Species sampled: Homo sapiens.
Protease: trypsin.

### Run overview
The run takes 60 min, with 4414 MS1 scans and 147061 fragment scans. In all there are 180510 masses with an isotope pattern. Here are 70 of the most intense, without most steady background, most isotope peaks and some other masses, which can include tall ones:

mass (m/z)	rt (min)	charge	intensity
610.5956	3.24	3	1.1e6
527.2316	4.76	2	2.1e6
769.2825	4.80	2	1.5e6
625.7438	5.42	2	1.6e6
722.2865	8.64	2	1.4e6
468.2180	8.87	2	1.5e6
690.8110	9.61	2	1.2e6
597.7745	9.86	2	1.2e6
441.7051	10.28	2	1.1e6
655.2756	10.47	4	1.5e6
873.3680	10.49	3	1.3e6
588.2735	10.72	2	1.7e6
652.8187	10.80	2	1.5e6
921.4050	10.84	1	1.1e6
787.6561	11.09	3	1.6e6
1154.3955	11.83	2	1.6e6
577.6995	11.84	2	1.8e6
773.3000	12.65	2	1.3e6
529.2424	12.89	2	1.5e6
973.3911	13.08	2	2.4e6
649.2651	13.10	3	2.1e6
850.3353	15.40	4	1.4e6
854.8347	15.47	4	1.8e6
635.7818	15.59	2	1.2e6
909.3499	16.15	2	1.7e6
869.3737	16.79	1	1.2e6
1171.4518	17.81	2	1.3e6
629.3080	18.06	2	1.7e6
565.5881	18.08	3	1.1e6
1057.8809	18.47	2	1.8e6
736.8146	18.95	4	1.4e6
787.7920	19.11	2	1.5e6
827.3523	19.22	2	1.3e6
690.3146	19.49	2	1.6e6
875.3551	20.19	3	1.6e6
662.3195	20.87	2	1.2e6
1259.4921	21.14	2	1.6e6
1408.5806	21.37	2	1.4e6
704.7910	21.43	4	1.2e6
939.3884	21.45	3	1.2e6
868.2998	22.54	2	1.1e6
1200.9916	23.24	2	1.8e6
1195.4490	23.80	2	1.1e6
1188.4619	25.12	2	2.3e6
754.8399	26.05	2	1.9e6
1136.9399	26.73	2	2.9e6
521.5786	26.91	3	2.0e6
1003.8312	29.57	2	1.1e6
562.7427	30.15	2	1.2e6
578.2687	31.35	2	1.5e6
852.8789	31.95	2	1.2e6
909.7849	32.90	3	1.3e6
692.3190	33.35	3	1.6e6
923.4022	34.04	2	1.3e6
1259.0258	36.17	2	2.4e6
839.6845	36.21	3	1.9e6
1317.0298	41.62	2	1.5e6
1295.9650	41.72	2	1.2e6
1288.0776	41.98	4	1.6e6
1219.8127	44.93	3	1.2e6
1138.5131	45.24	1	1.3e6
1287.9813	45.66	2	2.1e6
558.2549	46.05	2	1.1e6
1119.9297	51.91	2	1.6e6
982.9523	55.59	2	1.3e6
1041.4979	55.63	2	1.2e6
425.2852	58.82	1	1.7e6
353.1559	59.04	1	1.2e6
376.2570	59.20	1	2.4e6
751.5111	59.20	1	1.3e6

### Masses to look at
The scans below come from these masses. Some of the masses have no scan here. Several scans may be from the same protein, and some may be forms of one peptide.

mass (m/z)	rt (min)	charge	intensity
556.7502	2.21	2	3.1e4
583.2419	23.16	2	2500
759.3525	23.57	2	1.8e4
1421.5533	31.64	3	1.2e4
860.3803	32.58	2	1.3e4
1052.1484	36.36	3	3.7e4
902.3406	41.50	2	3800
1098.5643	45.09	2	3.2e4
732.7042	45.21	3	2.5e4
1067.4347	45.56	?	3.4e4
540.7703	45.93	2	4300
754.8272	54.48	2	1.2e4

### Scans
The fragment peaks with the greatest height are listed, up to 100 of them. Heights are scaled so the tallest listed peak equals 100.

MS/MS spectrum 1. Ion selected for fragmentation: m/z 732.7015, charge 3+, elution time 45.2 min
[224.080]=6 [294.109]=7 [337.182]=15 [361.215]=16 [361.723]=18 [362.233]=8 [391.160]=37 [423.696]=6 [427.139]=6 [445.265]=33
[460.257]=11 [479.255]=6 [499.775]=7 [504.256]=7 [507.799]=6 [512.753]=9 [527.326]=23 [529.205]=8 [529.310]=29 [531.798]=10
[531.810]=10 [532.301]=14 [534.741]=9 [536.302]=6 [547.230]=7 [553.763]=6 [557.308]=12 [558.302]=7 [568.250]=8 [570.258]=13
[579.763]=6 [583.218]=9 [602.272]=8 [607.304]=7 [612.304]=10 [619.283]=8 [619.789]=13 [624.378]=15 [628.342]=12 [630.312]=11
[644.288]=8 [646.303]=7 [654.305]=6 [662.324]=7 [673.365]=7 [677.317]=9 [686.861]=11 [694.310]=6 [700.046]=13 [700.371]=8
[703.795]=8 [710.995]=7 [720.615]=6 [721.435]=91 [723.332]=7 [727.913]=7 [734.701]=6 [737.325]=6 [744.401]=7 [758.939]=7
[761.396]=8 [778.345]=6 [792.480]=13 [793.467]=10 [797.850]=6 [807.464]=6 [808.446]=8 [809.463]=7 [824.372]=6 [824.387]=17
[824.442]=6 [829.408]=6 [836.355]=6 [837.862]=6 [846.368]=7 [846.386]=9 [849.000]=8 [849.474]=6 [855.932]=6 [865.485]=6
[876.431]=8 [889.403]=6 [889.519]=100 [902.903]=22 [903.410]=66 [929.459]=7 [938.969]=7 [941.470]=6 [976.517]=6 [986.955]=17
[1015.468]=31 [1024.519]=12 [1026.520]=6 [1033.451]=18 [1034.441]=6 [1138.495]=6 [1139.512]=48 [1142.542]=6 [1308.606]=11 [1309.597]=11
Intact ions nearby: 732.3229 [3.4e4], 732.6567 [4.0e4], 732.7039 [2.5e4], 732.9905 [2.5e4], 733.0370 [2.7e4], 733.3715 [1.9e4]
Candidate: SLNST[+79.9663]PPPPPAPAPAPPPALAR (35%); else S[+79.9663]LNSTPPPPPAPAPAPPPALAR (30%); else SLNS[+79.9663]TPPPPPAPAPAPPPALAR (25%)
Ions assigned (best match):
y7²⁺ 361.22
y9²⁺ 445.27
int PPPPA 460.26
y5 527.33
y11²⁺ 529.31
int PPPPPA 557.31
b5 583.22
y6 624.38
parent-H3PO4³⁺ 700.05
y7 721.44
y16²⁺ 758.94
y8 792.48
y17²⁺ 807.46
y9 889.52
y19²⁺ 941.47
b11 1139.51

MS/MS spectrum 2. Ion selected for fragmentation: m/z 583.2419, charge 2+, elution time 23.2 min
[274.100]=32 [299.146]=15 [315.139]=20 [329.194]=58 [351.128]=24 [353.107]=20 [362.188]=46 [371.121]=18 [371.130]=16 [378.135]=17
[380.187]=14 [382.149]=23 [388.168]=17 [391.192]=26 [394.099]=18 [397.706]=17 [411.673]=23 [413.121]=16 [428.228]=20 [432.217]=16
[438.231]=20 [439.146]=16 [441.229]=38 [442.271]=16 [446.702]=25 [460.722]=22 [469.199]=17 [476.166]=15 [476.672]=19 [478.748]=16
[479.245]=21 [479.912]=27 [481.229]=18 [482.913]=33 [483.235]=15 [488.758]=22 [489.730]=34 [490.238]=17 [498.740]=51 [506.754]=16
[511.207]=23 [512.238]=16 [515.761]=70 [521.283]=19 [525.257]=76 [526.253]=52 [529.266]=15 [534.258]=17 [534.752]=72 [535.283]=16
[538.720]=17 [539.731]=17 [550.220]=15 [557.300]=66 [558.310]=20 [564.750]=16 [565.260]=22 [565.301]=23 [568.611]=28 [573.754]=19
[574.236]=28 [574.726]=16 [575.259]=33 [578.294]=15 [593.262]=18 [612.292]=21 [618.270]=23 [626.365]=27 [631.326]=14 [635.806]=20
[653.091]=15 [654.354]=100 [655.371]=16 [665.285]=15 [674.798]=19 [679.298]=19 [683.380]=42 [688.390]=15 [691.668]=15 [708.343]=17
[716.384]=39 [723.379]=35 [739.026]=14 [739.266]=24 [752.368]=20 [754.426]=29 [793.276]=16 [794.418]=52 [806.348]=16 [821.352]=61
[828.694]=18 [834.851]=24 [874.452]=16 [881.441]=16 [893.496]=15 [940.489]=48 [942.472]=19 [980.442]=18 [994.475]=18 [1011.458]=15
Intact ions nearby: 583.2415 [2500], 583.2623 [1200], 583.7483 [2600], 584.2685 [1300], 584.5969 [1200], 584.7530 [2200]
Candidate: ADSAS[+79.9663]PDLGPR (99%)
Ions assigned:
b3 274.10
y3 329.19
y7-H3PO4²⁺ 362.19
y8-H3PO4²⁺ 397.71
y9-H3PO4²⁺ 441.23
y4 442.27
y8²⁺ 446.70
y10-H3PO4²⁺ 498.74
b6-H3PO4 511.21
parent-H3PO4²⁺ 534.26
y10-H2O²⁺ 538.72
y5 557.30
parent-H2O²⁺ 574.24
parent-NH3²⁺ 574.73
y6 654.35
y7-H3PO4 723.38
y8-H3PO4 794.42
y7 821.35
y9-H3PO4 881.44

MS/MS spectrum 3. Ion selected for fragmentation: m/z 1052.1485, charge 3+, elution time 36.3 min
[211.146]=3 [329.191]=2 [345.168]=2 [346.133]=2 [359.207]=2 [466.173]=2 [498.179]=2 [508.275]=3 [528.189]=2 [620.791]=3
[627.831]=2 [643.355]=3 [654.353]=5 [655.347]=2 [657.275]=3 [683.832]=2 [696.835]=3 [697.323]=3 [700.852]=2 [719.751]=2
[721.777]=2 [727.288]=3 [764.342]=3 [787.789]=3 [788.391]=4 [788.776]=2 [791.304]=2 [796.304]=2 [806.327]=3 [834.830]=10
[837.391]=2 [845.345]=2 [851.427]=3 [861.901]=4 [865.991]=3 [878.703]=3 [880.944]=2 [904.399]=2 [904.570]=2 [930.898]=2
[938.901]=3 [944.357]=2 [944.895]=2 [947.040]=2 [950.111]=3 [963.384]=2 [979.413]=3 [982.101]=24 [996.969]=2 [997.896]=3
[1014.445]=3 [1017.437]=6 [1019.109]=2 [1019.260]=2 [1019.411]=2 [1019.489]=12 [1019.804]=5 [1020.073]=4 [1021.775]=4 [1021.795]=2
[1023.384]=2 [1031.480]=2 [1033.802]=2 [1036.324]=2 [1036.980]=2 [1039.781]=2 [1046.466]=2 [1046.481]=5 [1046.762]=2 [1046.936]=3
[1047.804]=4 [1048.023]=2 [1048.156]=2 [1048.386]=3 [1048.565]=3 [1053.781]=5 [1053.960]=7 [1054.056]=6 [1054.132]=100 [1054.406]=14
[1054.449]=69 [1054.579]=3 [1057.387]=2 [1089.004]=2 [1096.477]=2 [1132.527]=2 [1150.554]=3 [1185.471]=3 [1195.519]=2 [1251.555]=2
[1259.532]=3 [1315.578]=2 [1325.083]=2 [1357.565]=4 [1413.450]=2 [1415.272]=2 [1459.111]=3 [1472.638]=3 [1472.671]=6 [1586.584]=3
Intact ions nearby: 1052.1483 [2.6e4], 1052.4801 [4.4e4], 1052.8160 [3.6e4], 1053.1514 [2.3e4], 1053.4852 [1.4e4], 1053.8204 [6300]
Candidate: PIPEAEEAQRPEPVGTSSNADSAS[+79.9663]PDLGPR (30%); else PIPEAEEAQRPEPVGTSSNADS[+79.9663]ASPDLGPR (10%)
Ions assigned (best match):
b2 211.15
y3 329.19
b5 508.28
y6 654.35
y14²⁺ 727.29
y16²⁺ 806.33
b8 837.39
b16²⁺ 851.43
y18²⁺ 904.40
y9 979.41
y28³⁺ 982.10
y20²⁺ 1017.44
parent-H3PO4³⁺ 1019.49
parent-NH3³⁺ 1046.47
y21-H3PO4²⁺ 1046.48
y24²⁺ 1259.53
y25-NH3²⁺ 1315.58
y28²⁺ 1472.64

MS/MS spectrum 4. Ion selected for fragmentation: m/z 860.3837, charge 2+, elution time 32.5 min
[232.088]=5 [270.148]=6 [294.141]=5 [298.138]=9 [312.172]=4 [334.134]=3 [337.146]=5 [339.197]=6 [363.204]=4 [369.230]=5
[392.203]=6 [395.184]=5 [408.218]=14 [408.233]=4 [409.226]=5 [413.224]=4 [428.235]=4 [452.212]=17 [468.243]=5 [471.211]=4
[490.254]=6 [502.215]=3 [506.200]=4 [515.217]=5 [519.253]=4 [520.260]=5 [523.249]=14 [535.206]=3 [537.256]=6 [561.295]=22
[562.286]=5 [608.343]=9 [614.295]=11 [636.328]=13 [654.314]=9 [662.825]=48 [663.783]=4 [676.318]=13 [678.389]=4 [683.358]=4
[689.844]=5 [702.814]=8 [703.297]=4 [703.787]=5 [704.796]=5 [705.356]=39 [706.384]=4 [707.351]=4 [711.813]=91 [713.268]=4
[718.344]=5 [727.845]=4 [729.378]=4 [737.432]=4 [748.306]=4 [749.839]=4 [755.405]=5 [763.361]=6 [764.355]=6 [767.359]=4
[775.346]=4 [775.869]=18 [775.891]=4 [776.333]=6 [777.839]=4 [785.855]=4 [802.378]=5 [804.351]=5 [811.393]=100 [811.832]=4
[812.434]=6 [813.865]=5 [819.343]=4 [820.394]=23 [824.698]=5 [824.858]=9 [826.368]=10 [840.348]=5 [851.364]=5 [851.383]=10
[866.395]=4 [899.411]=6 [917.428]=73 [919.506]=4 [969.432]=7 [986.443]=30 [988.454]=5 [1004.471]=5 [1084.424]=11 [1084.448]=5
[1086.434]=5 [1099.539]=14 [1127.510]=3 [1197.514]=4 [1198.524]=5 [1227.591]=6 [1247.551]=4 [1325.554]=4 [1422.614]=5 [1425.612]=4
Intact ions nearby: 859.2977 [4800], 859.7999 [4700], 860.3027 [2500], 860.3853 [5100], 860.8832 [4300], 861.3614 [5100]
Candidate: APEPQLS[+79.9663]PGSDASEVR (99%)
Ions assigned:
b3 298.14
b4 395.18
int PEPQ 452.21
int EPQL 468.24
y4 490.25
int PQLS[+79.9663] 506.20
b5 523.25
y5 561.30
y12-H3PO4²⁺ 614.30
b6 636.33
y13-H3PO4²⁺ 662.83
y6 676.32
y13-H2O²⁺ 702.81
y13-NH3²⁺ 703.30
b7-H3PO4 705.36
y13²⁺ 711.81
y7 763.36
y15-H3PO4²⁺ 775.87
y14²⁺ 776.33
parent-H3PO4²⁺ 811.39
y15²⁺ 824.86
parent-H2O²⁺ 851.38
y9-H2O 899.41
y9 917.43
y10-H3PO4 986.44
y10 1084.42
y11-H3PO4 1099.54
y11 1197.51
y11+i 1198.52
y12-H3PO4 1227.59
y12 1325.55
y13 1422.61

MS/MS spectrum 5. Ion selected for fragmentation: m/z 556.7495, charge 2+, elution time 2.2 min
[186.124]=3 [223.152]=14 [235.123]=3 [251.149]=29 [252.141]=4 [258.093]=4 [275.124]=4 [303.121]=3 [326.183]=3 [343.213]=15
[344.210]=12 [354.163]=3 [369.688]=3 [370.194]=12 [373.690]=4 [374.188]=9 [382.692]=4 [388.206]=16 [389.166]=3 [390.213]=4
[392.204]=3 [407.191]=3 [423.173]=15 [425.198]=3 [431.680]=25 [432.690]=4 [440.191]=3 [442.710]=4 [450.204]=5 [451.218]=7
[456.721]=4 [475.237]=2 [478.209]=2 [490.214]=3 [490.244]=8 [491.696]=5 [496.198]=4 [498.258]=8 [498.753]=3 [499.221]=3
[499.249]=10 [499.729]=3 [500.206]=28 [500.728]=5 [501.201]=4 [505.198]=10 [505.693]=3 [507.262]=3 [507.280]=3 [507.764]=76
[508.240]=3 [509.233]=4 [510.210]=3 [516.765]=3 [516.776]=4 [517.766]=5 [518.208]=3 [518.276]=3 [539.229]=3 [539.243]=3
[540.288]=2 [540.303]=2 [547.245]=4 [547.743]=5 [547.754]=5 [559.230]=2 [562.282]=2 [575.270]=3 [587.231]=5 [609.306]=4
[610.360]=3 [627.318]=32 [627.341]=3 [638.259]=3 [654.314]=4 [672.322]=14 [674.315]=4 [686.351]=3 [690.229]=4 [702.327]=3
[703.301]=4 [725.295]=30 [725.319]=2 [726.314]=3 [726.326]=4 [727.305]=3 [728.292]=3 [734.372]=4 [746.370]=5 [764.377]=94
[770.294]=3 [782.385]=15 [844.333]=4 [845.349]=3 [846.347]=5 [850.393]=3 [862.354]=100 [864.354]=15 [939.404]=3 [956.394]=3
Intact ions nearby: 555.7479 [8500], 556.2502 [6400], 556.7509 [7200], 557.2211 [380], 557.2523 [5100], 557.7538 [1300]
Candidate: LHHSQS[+79.9663]PAR (99%)
Ions assigned:
a2 223.15
b2 251.15
int HH 275.12
y3-NH3 326.18
y3 343.21
b3-H2O 370.19
y7-H3PO4²⁺ 382.69
b3 388.21
y7-NH3²⁺ 423.17
y7²⁺ 431.68
y8-H3PO4²⁺ 451.22
b4 475.24
int HHSQ 490.21
y8-NH3²⁺ 491.70
y8²⁺ 500.21
parent-H3PO4²⁺ 507.76
y4 510.21
y5-H3PO4 540.29
parent-H2O²⁺ 547.74
y6-H3PO4 627.32
y5 638.26
b6-H3PO4 672.32
y6 725.30
y7-H3PO4 764.38
b6 770.29
y7-H2O 844.33
y7 862.35

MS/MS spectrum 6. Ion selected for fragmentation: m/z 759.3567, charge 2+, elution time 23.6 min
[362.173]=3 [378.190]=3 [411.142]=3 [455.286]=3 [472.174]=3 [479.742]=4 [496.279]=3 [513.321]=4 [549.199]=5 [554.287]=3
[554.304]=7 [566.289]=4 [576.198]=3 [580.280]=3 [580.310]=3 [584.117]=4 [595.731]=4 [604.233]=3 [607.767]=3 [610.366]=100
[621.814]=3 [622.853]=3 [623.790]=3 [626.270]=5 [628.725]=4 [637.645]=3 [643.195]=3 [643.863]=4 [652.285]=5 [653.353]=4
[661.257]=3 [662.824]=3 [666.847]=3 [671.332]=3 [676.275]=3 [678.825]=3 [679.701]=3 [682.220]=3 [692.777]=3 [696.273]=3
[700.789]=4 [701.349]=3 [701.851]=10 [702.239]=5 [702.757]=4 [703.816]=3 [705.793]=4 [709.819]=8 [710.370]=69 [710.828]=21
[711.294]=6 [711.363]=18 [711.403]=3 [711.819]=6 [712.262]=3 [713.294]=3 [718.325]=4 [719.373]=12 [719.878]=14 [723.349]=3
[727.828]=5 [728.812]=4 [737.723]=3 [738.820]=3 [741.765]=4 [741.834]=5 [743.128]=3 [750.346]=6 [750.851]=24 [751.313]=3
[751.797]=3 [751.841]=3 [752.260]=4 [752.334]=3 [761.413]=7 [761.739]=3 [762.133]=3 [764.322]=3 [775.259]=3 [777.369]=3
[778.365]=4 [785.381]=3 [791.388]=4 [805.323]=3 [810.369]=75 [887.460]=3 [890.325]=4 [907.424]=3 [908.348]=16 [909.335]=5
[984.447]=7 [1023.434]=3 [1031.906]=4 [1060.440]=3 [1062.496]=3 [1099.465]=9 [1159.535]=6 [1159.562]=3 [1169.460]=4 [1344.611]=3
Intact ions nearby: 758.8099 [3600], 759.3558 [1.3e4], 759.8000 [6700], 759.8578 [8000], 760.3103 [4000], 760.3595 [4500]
Candidate: DRSPAAET[+79.9663]PPLQR (98%)
Ions assigned:
y4-NH3 496.28
y4 513.32
y10²⁺ 580.28
y5 610.37
y11²⁺ 623.79
y12²⁺ 701.85
parent-H3PO4²⁺ 710.37
parent-H2O²⁺ 750.35
parent-NH3²⁺ 750.85
y6 791.39
b8-H3PO4 810.37
b8-H2O 890.33
b9-H3PO4 907.42
b8 908.35
y9 1062.50
y10 1159.56

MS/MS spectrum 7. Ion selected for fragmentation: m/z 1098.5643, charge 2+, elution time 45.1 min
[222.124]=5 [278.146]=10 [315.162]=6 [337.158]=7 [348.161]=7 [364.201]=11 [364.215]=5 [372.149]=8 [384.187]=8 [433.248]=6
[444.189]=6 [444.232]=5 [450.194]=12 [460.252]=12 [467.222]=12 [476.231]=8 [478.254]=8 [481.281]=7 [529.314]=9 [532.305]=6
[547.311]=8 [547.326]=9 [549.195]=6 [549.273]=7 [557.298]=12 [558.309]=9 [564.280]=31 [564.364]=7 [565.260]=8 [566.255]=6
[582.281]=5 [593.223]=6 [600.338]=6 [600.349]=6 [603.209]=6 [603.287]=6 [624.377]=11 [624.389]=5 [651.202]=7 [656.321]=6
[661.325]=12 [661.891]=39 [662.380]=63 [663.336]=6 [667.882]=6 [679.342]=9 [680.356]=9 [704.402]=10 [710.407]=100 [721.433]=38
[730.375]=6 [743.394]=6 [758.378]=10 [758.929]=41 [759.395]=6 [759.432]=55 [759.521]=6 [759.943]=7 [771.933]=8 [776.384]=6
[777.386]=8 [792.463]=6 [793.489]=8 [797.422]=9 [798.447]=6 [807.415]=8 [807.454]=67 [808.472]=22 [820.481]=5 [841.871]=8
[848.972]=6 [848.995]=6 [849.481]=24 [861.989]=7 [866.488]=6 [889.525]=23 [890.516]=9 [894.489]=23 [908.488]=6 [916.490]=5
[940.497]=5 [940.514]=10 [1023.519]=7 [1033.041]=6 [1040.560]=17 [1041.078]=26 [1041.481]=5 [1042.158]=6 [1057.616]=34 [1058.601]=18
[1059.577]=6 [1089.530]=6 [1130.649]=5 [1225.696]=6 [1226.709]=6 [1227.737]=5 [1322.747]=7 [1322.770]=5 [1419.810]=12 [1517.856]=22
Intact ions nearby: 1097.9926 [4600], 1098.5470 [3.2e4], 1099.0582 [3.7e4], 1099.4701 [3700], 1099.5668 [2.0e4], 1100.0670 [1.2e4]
Candidate: SLNST[+79.9663]PPPPPAPAPAPPPALAR (75%); else SLNS[+79.9663]TPPPPPAPAPAPPPALAR (15%); else S[+79.9663]LNSTPPPPPAPAPAPPPALAR (5%)
Ions assigned (best match):
b3 315.16
b4-H2O 384.19
int PPPPA 460.25
y11²⁺ 529.31
b6-H3PO4 582.28
y6 624.38
y14²⁺ 661.89
b7-H3PO4 679.34
y7-NH3 704.40
y15²⁺ 710.41
y7 721.43
y16²⁺ 758.93
y16²⁺+i 759.43
b8-H3PO4 776.38
y8 792.46
y17²⁺ 807.45
y18-H3PO4²⁺ 848.97
y9 889.53
y11 1057.62
y13 1225.70
y13+i 1226.71
y14 1322.75
y15 1419.81

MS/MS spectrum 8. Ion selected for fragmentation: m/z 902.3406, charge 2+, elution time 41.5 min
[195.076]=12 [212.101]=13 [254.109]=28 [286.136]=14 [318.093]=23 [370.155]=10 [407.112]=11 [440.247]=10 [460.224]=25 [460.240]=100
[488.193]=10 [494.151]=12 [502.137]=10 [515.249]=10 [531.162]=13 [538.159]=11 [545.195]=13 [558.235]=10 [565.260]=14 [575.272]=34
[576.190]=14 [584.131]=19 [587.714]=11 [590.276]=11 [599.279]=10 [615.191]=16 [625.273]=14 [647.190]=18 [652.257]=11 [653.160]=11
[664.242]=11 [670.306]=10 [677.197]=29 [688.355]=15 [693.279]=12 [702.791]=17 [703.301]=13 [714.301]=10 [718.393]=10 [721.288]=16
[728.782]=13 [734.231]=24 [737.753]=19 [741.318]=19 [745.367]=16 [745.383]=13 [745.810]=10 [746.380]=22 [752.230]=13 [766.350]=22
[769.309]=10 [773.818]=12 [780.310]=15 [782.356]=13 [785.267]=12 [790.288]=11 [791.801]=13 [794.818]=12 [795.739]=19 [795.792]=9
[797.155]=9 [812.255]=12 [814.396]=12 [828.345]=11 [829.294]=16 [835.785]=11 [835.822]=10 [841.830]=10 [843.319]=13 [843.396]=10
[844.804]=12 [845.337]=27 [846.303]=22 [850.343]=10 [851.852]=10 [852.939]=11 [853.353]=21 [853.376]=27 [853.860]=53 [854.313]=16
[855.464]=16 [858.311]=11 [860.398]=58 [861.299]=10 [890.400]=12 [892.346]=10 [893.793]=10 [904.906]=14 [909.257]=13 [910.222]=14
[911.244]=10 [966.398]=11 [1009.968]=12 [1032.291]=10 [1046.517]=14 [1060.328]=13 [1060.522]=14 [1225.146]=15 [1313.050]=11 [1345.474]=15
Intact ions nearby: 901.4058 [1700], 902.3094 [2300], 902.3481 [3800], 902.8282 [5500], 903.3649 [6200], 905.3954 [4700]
Candidate: WDS[+79.9663]C[+57.0215]DSLN[+0.9840]GLDPSEK (75%)
Ions assigned:
y4 460.24
b4-H3PO4 531.16
y5-NH3 558.24
y5 575.27
y6 688.36
y13-H3PO4²⁺ 702.79
y7 745.37
b7-H3PO4 846.30
parent-H3PO4²⁺ 853.35
y8 860.40
y10 1060.52

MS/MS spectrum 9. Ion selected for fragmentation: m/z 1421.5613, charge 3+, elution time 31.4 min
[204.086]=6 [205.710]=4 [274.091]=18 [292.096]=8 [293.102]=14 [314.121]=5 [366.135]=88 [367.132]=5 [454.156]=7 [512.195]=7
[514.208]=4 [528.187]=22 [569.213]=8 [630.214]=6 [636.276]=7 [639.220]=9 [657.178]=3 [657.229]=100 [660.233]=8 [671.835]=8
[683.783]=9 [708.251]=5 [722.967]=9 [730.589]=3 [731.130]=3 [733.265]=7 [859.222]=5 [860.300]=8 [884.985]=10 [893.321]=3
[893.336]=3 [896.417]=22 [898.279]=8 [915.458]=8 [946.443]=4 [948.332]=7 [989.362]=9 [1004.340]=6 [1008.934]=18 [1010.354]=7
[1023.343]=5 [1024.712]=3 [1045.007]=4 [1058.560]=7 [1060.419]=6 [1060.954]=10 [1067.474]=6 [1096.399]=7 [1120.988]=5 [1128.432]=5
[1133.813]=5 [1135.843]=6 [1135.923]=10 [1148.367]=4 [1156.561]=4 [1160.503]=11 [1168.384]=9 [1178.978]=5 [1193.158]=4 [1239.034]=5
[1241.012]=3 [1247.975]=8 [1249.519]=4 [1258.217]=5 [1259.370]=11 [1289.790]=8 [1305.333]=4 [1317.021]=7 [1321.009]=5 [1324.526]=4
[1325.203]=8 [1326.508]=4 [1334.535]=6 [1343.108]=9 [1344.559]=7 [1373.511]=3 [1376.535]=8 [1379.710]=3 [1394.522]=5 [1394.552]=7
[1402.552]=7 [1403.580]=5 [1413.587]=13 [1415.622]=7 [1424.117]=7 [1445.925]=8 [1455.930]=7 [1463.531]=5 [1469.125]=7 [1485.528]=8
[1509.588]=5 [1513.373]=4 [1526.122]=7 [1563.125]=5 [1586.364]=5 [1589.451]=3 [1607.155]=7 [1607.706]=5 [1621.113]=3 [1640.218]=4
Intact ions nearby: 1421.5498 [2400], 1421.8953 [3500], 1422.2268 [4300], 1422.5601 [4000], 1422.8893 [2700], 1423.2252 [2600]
Candidate: unidentified

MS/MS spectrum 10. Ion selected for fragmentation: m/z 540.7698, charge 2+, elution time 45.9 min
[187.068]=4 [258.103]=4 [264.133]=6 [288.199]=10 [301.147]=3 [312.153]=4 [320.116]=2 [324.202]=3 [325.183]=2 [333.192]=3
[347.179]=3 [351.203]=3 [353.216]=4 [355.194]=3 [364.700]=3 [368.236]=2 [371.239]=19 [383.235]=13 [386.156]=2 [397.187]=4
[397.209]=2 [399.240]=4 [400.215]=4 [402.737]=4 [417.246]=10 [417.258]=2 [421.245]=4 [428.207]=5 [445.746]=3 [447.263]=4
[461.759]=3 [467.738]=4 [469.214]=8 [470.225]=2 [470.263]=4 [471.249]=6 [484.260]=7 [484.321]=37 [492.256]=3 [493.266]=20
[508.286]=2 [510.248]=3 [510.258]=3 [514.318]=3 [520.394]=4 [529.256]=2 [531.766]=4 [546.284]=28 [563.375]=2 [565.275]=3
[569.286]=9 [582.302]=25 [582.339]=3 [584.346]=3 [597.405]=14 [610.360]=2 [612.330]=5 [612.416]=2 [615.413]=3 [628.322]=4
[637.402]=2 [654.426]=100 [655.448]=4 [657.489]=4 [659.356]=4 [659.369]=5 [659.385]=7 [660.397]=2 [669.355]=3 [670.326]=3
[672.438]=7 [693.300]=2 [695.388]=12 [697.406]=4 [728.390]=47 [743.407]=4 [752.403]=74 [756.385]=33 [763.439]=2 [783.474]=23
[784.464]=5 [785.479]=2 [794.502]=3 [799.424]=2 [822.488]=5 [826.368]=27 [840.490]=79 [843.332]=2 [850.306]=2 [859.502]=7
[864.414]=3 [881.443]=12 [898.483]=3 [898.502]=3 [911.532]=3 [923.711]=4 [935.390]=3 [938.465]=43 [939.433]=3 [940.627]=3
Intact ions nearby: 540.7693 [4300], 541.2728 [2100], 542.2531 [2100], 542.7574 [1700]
Candidate: AAGEGLLT[+79.9663]LR (99%)
Ions assigned:
int GE 187.07
y2 288.20
y3-H3PO4 371.24
y3 469.21
y4-H3PO4 484.32
parent-H2O²⁺ 531.77
y4-NH3 565.28
y4 582.30
y5-H3PO4 597.41
b7 612.33
y6-H3PO4 654.43
y5 695.39
y6 752.40
y7-H3PO4 783.47
y8-H3PO4 840.49
y7-NH3 864.41
y7 881.44
y9-H3PO4 911.53
y8 938.47

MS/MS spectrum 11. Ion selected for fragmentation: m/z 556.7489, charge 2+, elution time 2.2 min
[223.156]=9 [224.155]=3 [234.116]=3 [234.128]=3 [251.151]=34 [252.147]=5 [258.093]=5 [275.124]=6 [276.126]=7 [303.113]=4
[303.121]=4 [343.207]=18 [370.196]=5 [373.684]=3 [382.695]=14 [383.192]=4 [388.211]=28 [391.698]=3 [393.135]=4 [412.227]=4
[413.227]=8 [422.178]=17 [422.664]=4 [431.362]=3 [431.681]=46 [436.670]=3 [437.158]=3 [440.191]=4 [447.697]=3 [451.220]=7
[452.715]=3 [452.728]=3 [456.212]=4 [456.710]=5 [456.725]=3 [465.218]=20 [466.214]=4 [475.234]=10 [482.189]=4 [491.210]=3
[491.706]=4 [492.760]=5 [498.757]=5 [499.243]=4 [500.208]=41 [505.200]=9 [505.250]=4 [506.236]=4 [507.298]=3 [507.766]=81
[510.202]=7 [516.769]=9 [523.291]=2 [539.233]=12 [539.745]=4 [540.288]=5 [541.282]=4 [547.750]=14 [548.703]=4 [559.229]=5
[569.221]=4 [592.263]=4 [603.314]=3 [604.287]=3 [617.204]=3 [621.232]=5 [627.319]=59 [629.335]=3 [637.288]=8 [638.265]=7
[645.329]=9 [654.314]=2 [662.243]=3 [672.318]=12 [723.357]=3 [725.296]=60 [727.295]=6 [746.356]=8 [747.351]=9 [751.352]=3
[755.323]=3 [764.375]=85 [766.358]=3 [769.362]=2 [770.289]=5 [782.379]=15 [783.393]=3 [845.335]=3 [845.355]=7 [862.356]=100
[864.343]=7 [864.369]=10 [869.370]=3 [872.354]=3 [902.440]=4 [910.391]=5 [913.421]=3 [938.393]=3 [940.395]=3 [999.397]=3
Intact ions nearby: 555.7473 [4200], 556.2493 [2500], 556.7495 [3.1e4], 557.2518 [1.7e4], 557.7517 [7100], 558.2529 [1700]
Same precursor as scan 5 and at about the same time. Recurring here: scan 5's b6, y3, y4, y5, y6, y7, y7²⁺ and y8²⁺.
Candidate: LHHSQS[+79.9663]PAR (99%)
Ions assigned:
a2 223.16
b2 251.15
int HH 275.12
y3 343.21
b3-H2O 370.20
y7-H3PO4²⁺ 382.70
b3 388.21
y4-H3PO4 412.23
y7²⁺ 431.68
y8-H3PO4²⁺ 451.22
b4 475.23
y8-H2O²⁺ 491.21
y8-NH3²⁺ 491.71
y8²⁺ 500.21
parent-H3PO4²⁺ 507.77
y4 510.20
y5-H3PO4 540.29
parent-H2O²⁺ 547.75
y5-NH3 621.23
y6-H3PO4 627.32
y5 638.27
b6-H3PO4 672.32
y6 725.30
y7-H3PO4 764.38
b7-H3PO4 769.36
b6 770.29
y7-NH3 845.34
y7 862.36
a8 910.39
b8 938.39
y8 999.40

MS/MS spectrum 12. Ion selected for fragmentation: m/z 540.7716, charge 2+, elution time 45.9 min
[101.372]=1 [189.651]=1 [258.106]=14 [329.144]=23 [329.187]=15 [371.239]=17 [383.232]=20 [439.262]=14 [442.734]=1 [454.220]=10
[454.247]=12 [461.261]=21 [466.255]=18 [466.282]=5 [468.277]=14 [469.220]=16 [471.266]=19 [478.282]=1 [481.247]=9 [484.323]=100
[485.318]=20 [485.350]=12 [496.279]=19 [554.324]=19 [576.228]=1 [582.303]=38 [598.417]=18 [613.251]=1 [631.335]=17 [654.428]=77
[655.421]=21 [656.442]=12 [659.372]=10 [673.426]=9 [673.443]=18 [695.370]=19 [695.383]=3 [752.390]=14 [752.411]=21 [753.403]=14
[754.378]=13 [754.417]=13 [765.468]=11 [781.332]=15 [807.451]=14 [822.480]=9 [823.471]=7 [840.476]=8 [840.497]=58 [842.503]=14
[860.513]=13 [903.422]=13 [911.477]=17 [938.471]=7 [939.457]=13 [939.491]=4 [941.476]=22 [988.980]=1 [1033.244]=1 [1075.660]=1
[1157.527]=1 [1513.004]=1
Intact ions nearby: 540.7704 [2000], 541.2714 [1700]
Same precursor as scan 10 and at about the same time. Recurring here: scan 10's y3, y4, y5, y6 and y8.
Candidate: AAGEGLLT[+79.9663]LR (99%)
Ions assigned:
b4 329.14
y3-H3PO4 371.24
y3 469.22
b6-H2O 481.25
y4-H3PO4 484.32
y4 582.30
y6-H3PO4 654.43
b8-H3PO4 695.37
y5 695.38
y6 752.41
y8-H3PO4 840.50
y8 938.47

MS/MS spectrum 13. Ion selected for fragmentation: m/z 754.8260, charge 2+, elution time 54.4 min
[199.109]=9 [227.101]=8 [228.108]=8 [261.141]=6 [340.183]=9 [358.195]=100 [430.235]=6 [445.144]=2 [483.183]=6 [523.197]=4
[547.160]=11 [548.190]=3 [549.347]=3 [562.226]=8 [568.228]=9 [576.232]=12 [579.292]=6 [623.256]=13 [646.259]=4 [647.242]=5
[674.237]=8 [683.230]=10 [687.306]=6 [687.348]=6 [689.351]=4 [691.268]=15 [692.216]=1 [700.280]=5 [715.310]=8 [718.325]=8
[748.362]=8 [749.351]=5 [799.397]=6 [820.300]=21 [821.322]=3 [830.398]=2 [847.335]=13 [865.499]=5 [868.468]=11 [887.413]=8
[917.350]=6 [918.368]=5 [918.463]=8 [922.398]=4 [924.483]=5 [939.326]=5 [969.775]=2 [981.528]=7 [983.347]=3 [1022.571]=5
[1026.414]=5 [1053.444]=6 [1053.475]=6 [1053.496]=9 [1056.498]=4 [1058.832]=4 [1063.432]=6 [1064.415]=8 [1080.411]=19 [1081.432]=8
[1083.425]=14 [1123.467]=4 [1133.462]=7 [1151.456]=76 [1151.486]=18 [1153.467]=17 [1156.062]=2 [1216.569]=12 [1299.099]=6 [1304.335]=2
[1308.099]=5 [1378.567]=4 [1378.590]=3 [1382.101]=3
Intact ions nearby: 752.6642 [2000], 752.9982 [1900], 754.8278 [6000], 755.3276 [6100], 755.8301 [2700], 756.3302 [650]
Candidate: VPS[+79.9663]PTEEPYAPEL (80%); else VPSPT[+79.9663]EEPYAPEL (20%)
Ions assigned (best match):
int EP 227.10
y2 261.14
y3-H2O 340.18
y3 358.20
b5 562.23
y6 689.35
b6 691.27
b7 820.30
b8 917.35
b10-H3PO4 1053.50
b9 1080.41
a10 1123.47
b10-H2O 1133.46
b10 1151.46

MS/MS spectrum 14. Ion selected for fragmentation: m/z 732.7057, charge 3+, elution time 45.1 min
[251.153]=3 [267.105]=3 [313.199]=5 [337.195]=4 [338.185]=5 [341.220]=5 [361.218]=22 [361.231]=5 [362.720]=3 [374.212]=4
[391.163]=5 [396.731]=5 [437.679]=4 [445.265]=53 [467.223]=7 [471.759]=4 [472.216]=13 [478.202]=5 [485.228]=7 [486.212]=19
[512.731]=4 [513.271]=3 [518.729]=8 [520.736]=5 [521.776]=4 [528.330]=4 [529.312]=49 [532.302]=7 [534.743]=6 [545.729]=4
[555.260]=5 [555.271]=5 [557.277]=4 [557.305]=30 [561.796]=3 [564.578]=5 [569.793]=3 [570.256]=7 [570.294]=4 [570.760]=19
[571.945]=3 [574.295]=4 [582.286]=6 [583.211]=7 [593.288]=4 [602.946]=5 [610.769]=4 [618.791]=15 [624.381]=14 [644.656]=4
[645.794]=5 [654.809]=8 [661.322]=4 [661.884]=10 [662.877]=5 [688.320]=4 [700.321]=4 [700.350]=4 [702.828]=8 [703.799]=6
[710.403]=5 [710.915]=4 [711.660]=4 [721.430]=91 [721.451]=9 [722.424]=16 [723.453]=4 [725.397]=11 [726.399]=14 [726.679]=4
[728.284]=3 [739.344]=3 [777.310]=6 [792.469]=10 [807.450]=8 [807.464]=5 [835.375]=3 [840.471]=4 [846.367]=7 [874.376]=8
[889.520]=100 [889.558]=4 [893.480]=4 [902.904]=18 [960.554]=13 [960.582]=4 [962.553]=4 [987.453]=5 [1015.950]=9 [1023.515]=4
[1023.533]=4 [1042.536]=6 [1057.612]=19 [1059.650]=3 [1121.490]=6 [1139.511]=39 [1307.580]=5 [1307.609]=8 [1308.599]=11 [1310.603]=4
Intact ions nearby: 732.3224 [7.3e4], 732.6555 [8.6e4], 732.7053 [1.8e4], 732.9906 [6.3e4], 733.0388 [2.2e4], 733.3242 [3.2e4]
Candidate: S[+79.9663]LNSTPPPPPAPAPAPPPALAR (35%); else SLNST[+79.9663]PPPPPAPAPAPPPALAR (30%); else SLNS[+79.9663]TPPPPPAPAPAPPPALAR (20%)
Ions assigned (best match):
y7²⁺ 361.22
y9²⁺ 445.27
b5-H3PO4 485.23
y11²⁺ 529.31
int PPPPPA 557.31
b6-H3PO4 582.29
b5 583.21
y6 624.38
y14²⁺ 661.88
y15²⁺ 710.40
y7 721.43
b7 777.31
y8 792.47
y17²⁺ 807.46
b8 874.38
y9 889.52
y10 960.55
y11 1057.61
b11-H2O 1121.49
b11 1139.51
b13 1307.61

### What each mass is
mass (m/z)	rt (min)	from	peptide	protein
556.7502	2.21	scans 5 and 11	LHHSQS[+79.9663]PAR	EPS8L1
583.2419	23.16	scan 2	ADSAS[+79.9663]PDLGPR	EPS8L1
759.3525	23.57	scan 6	DRSPAAET[+79.9663]PPLQR	EPS8L1
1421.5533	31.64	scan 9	unlabelled	-
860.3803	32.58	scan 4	APEPQLS[+79.9663]PGSDASEVR	EPS8L1
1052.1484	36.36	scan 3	PIPEAEEAQRPEPVGTSSNADSAS[+79.9663]PDLGPR (only a guess)	EPS8L1, if the peptide is right
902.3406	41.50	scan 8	WDS[+79.9663]C[+57.0215]DSLN[+0.9840]GLDPSEK (uncertain)	EPS8L1, if the peptide is right
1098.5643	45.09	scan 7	SLNST[+79.9663]PPPPPAPAPAPPPALAR (site uncertain)	EPS8L1
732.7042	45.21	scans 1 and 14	S[+79.9663]LNSTPPPPPAPAPAPPPALAR (site uncertain)	EPS8L1
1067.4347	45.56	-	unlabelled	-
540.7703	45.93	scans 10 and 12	AAGEGLLT[+79.9663]LR	EPS8L1
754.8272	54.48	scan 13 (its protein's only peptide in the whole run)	VPS[+79.9663]PTEEPYAPEL (site uncertain)	MFSD5 (rests on one peptide)

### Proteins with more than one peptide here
- Scans 1, 2, 4, 5, 6, 7, 10, 11, 12 and 14: 6 peptides of Epidermal growth factor receptor kinase substrate 8-like protein 1 (EPS8L1, Q8TE68). These scans cover residues 180-192, 235-245, 298-307, 540-570 and 625-640 of its 723 residues. Scans 3 and 8 may belong here too.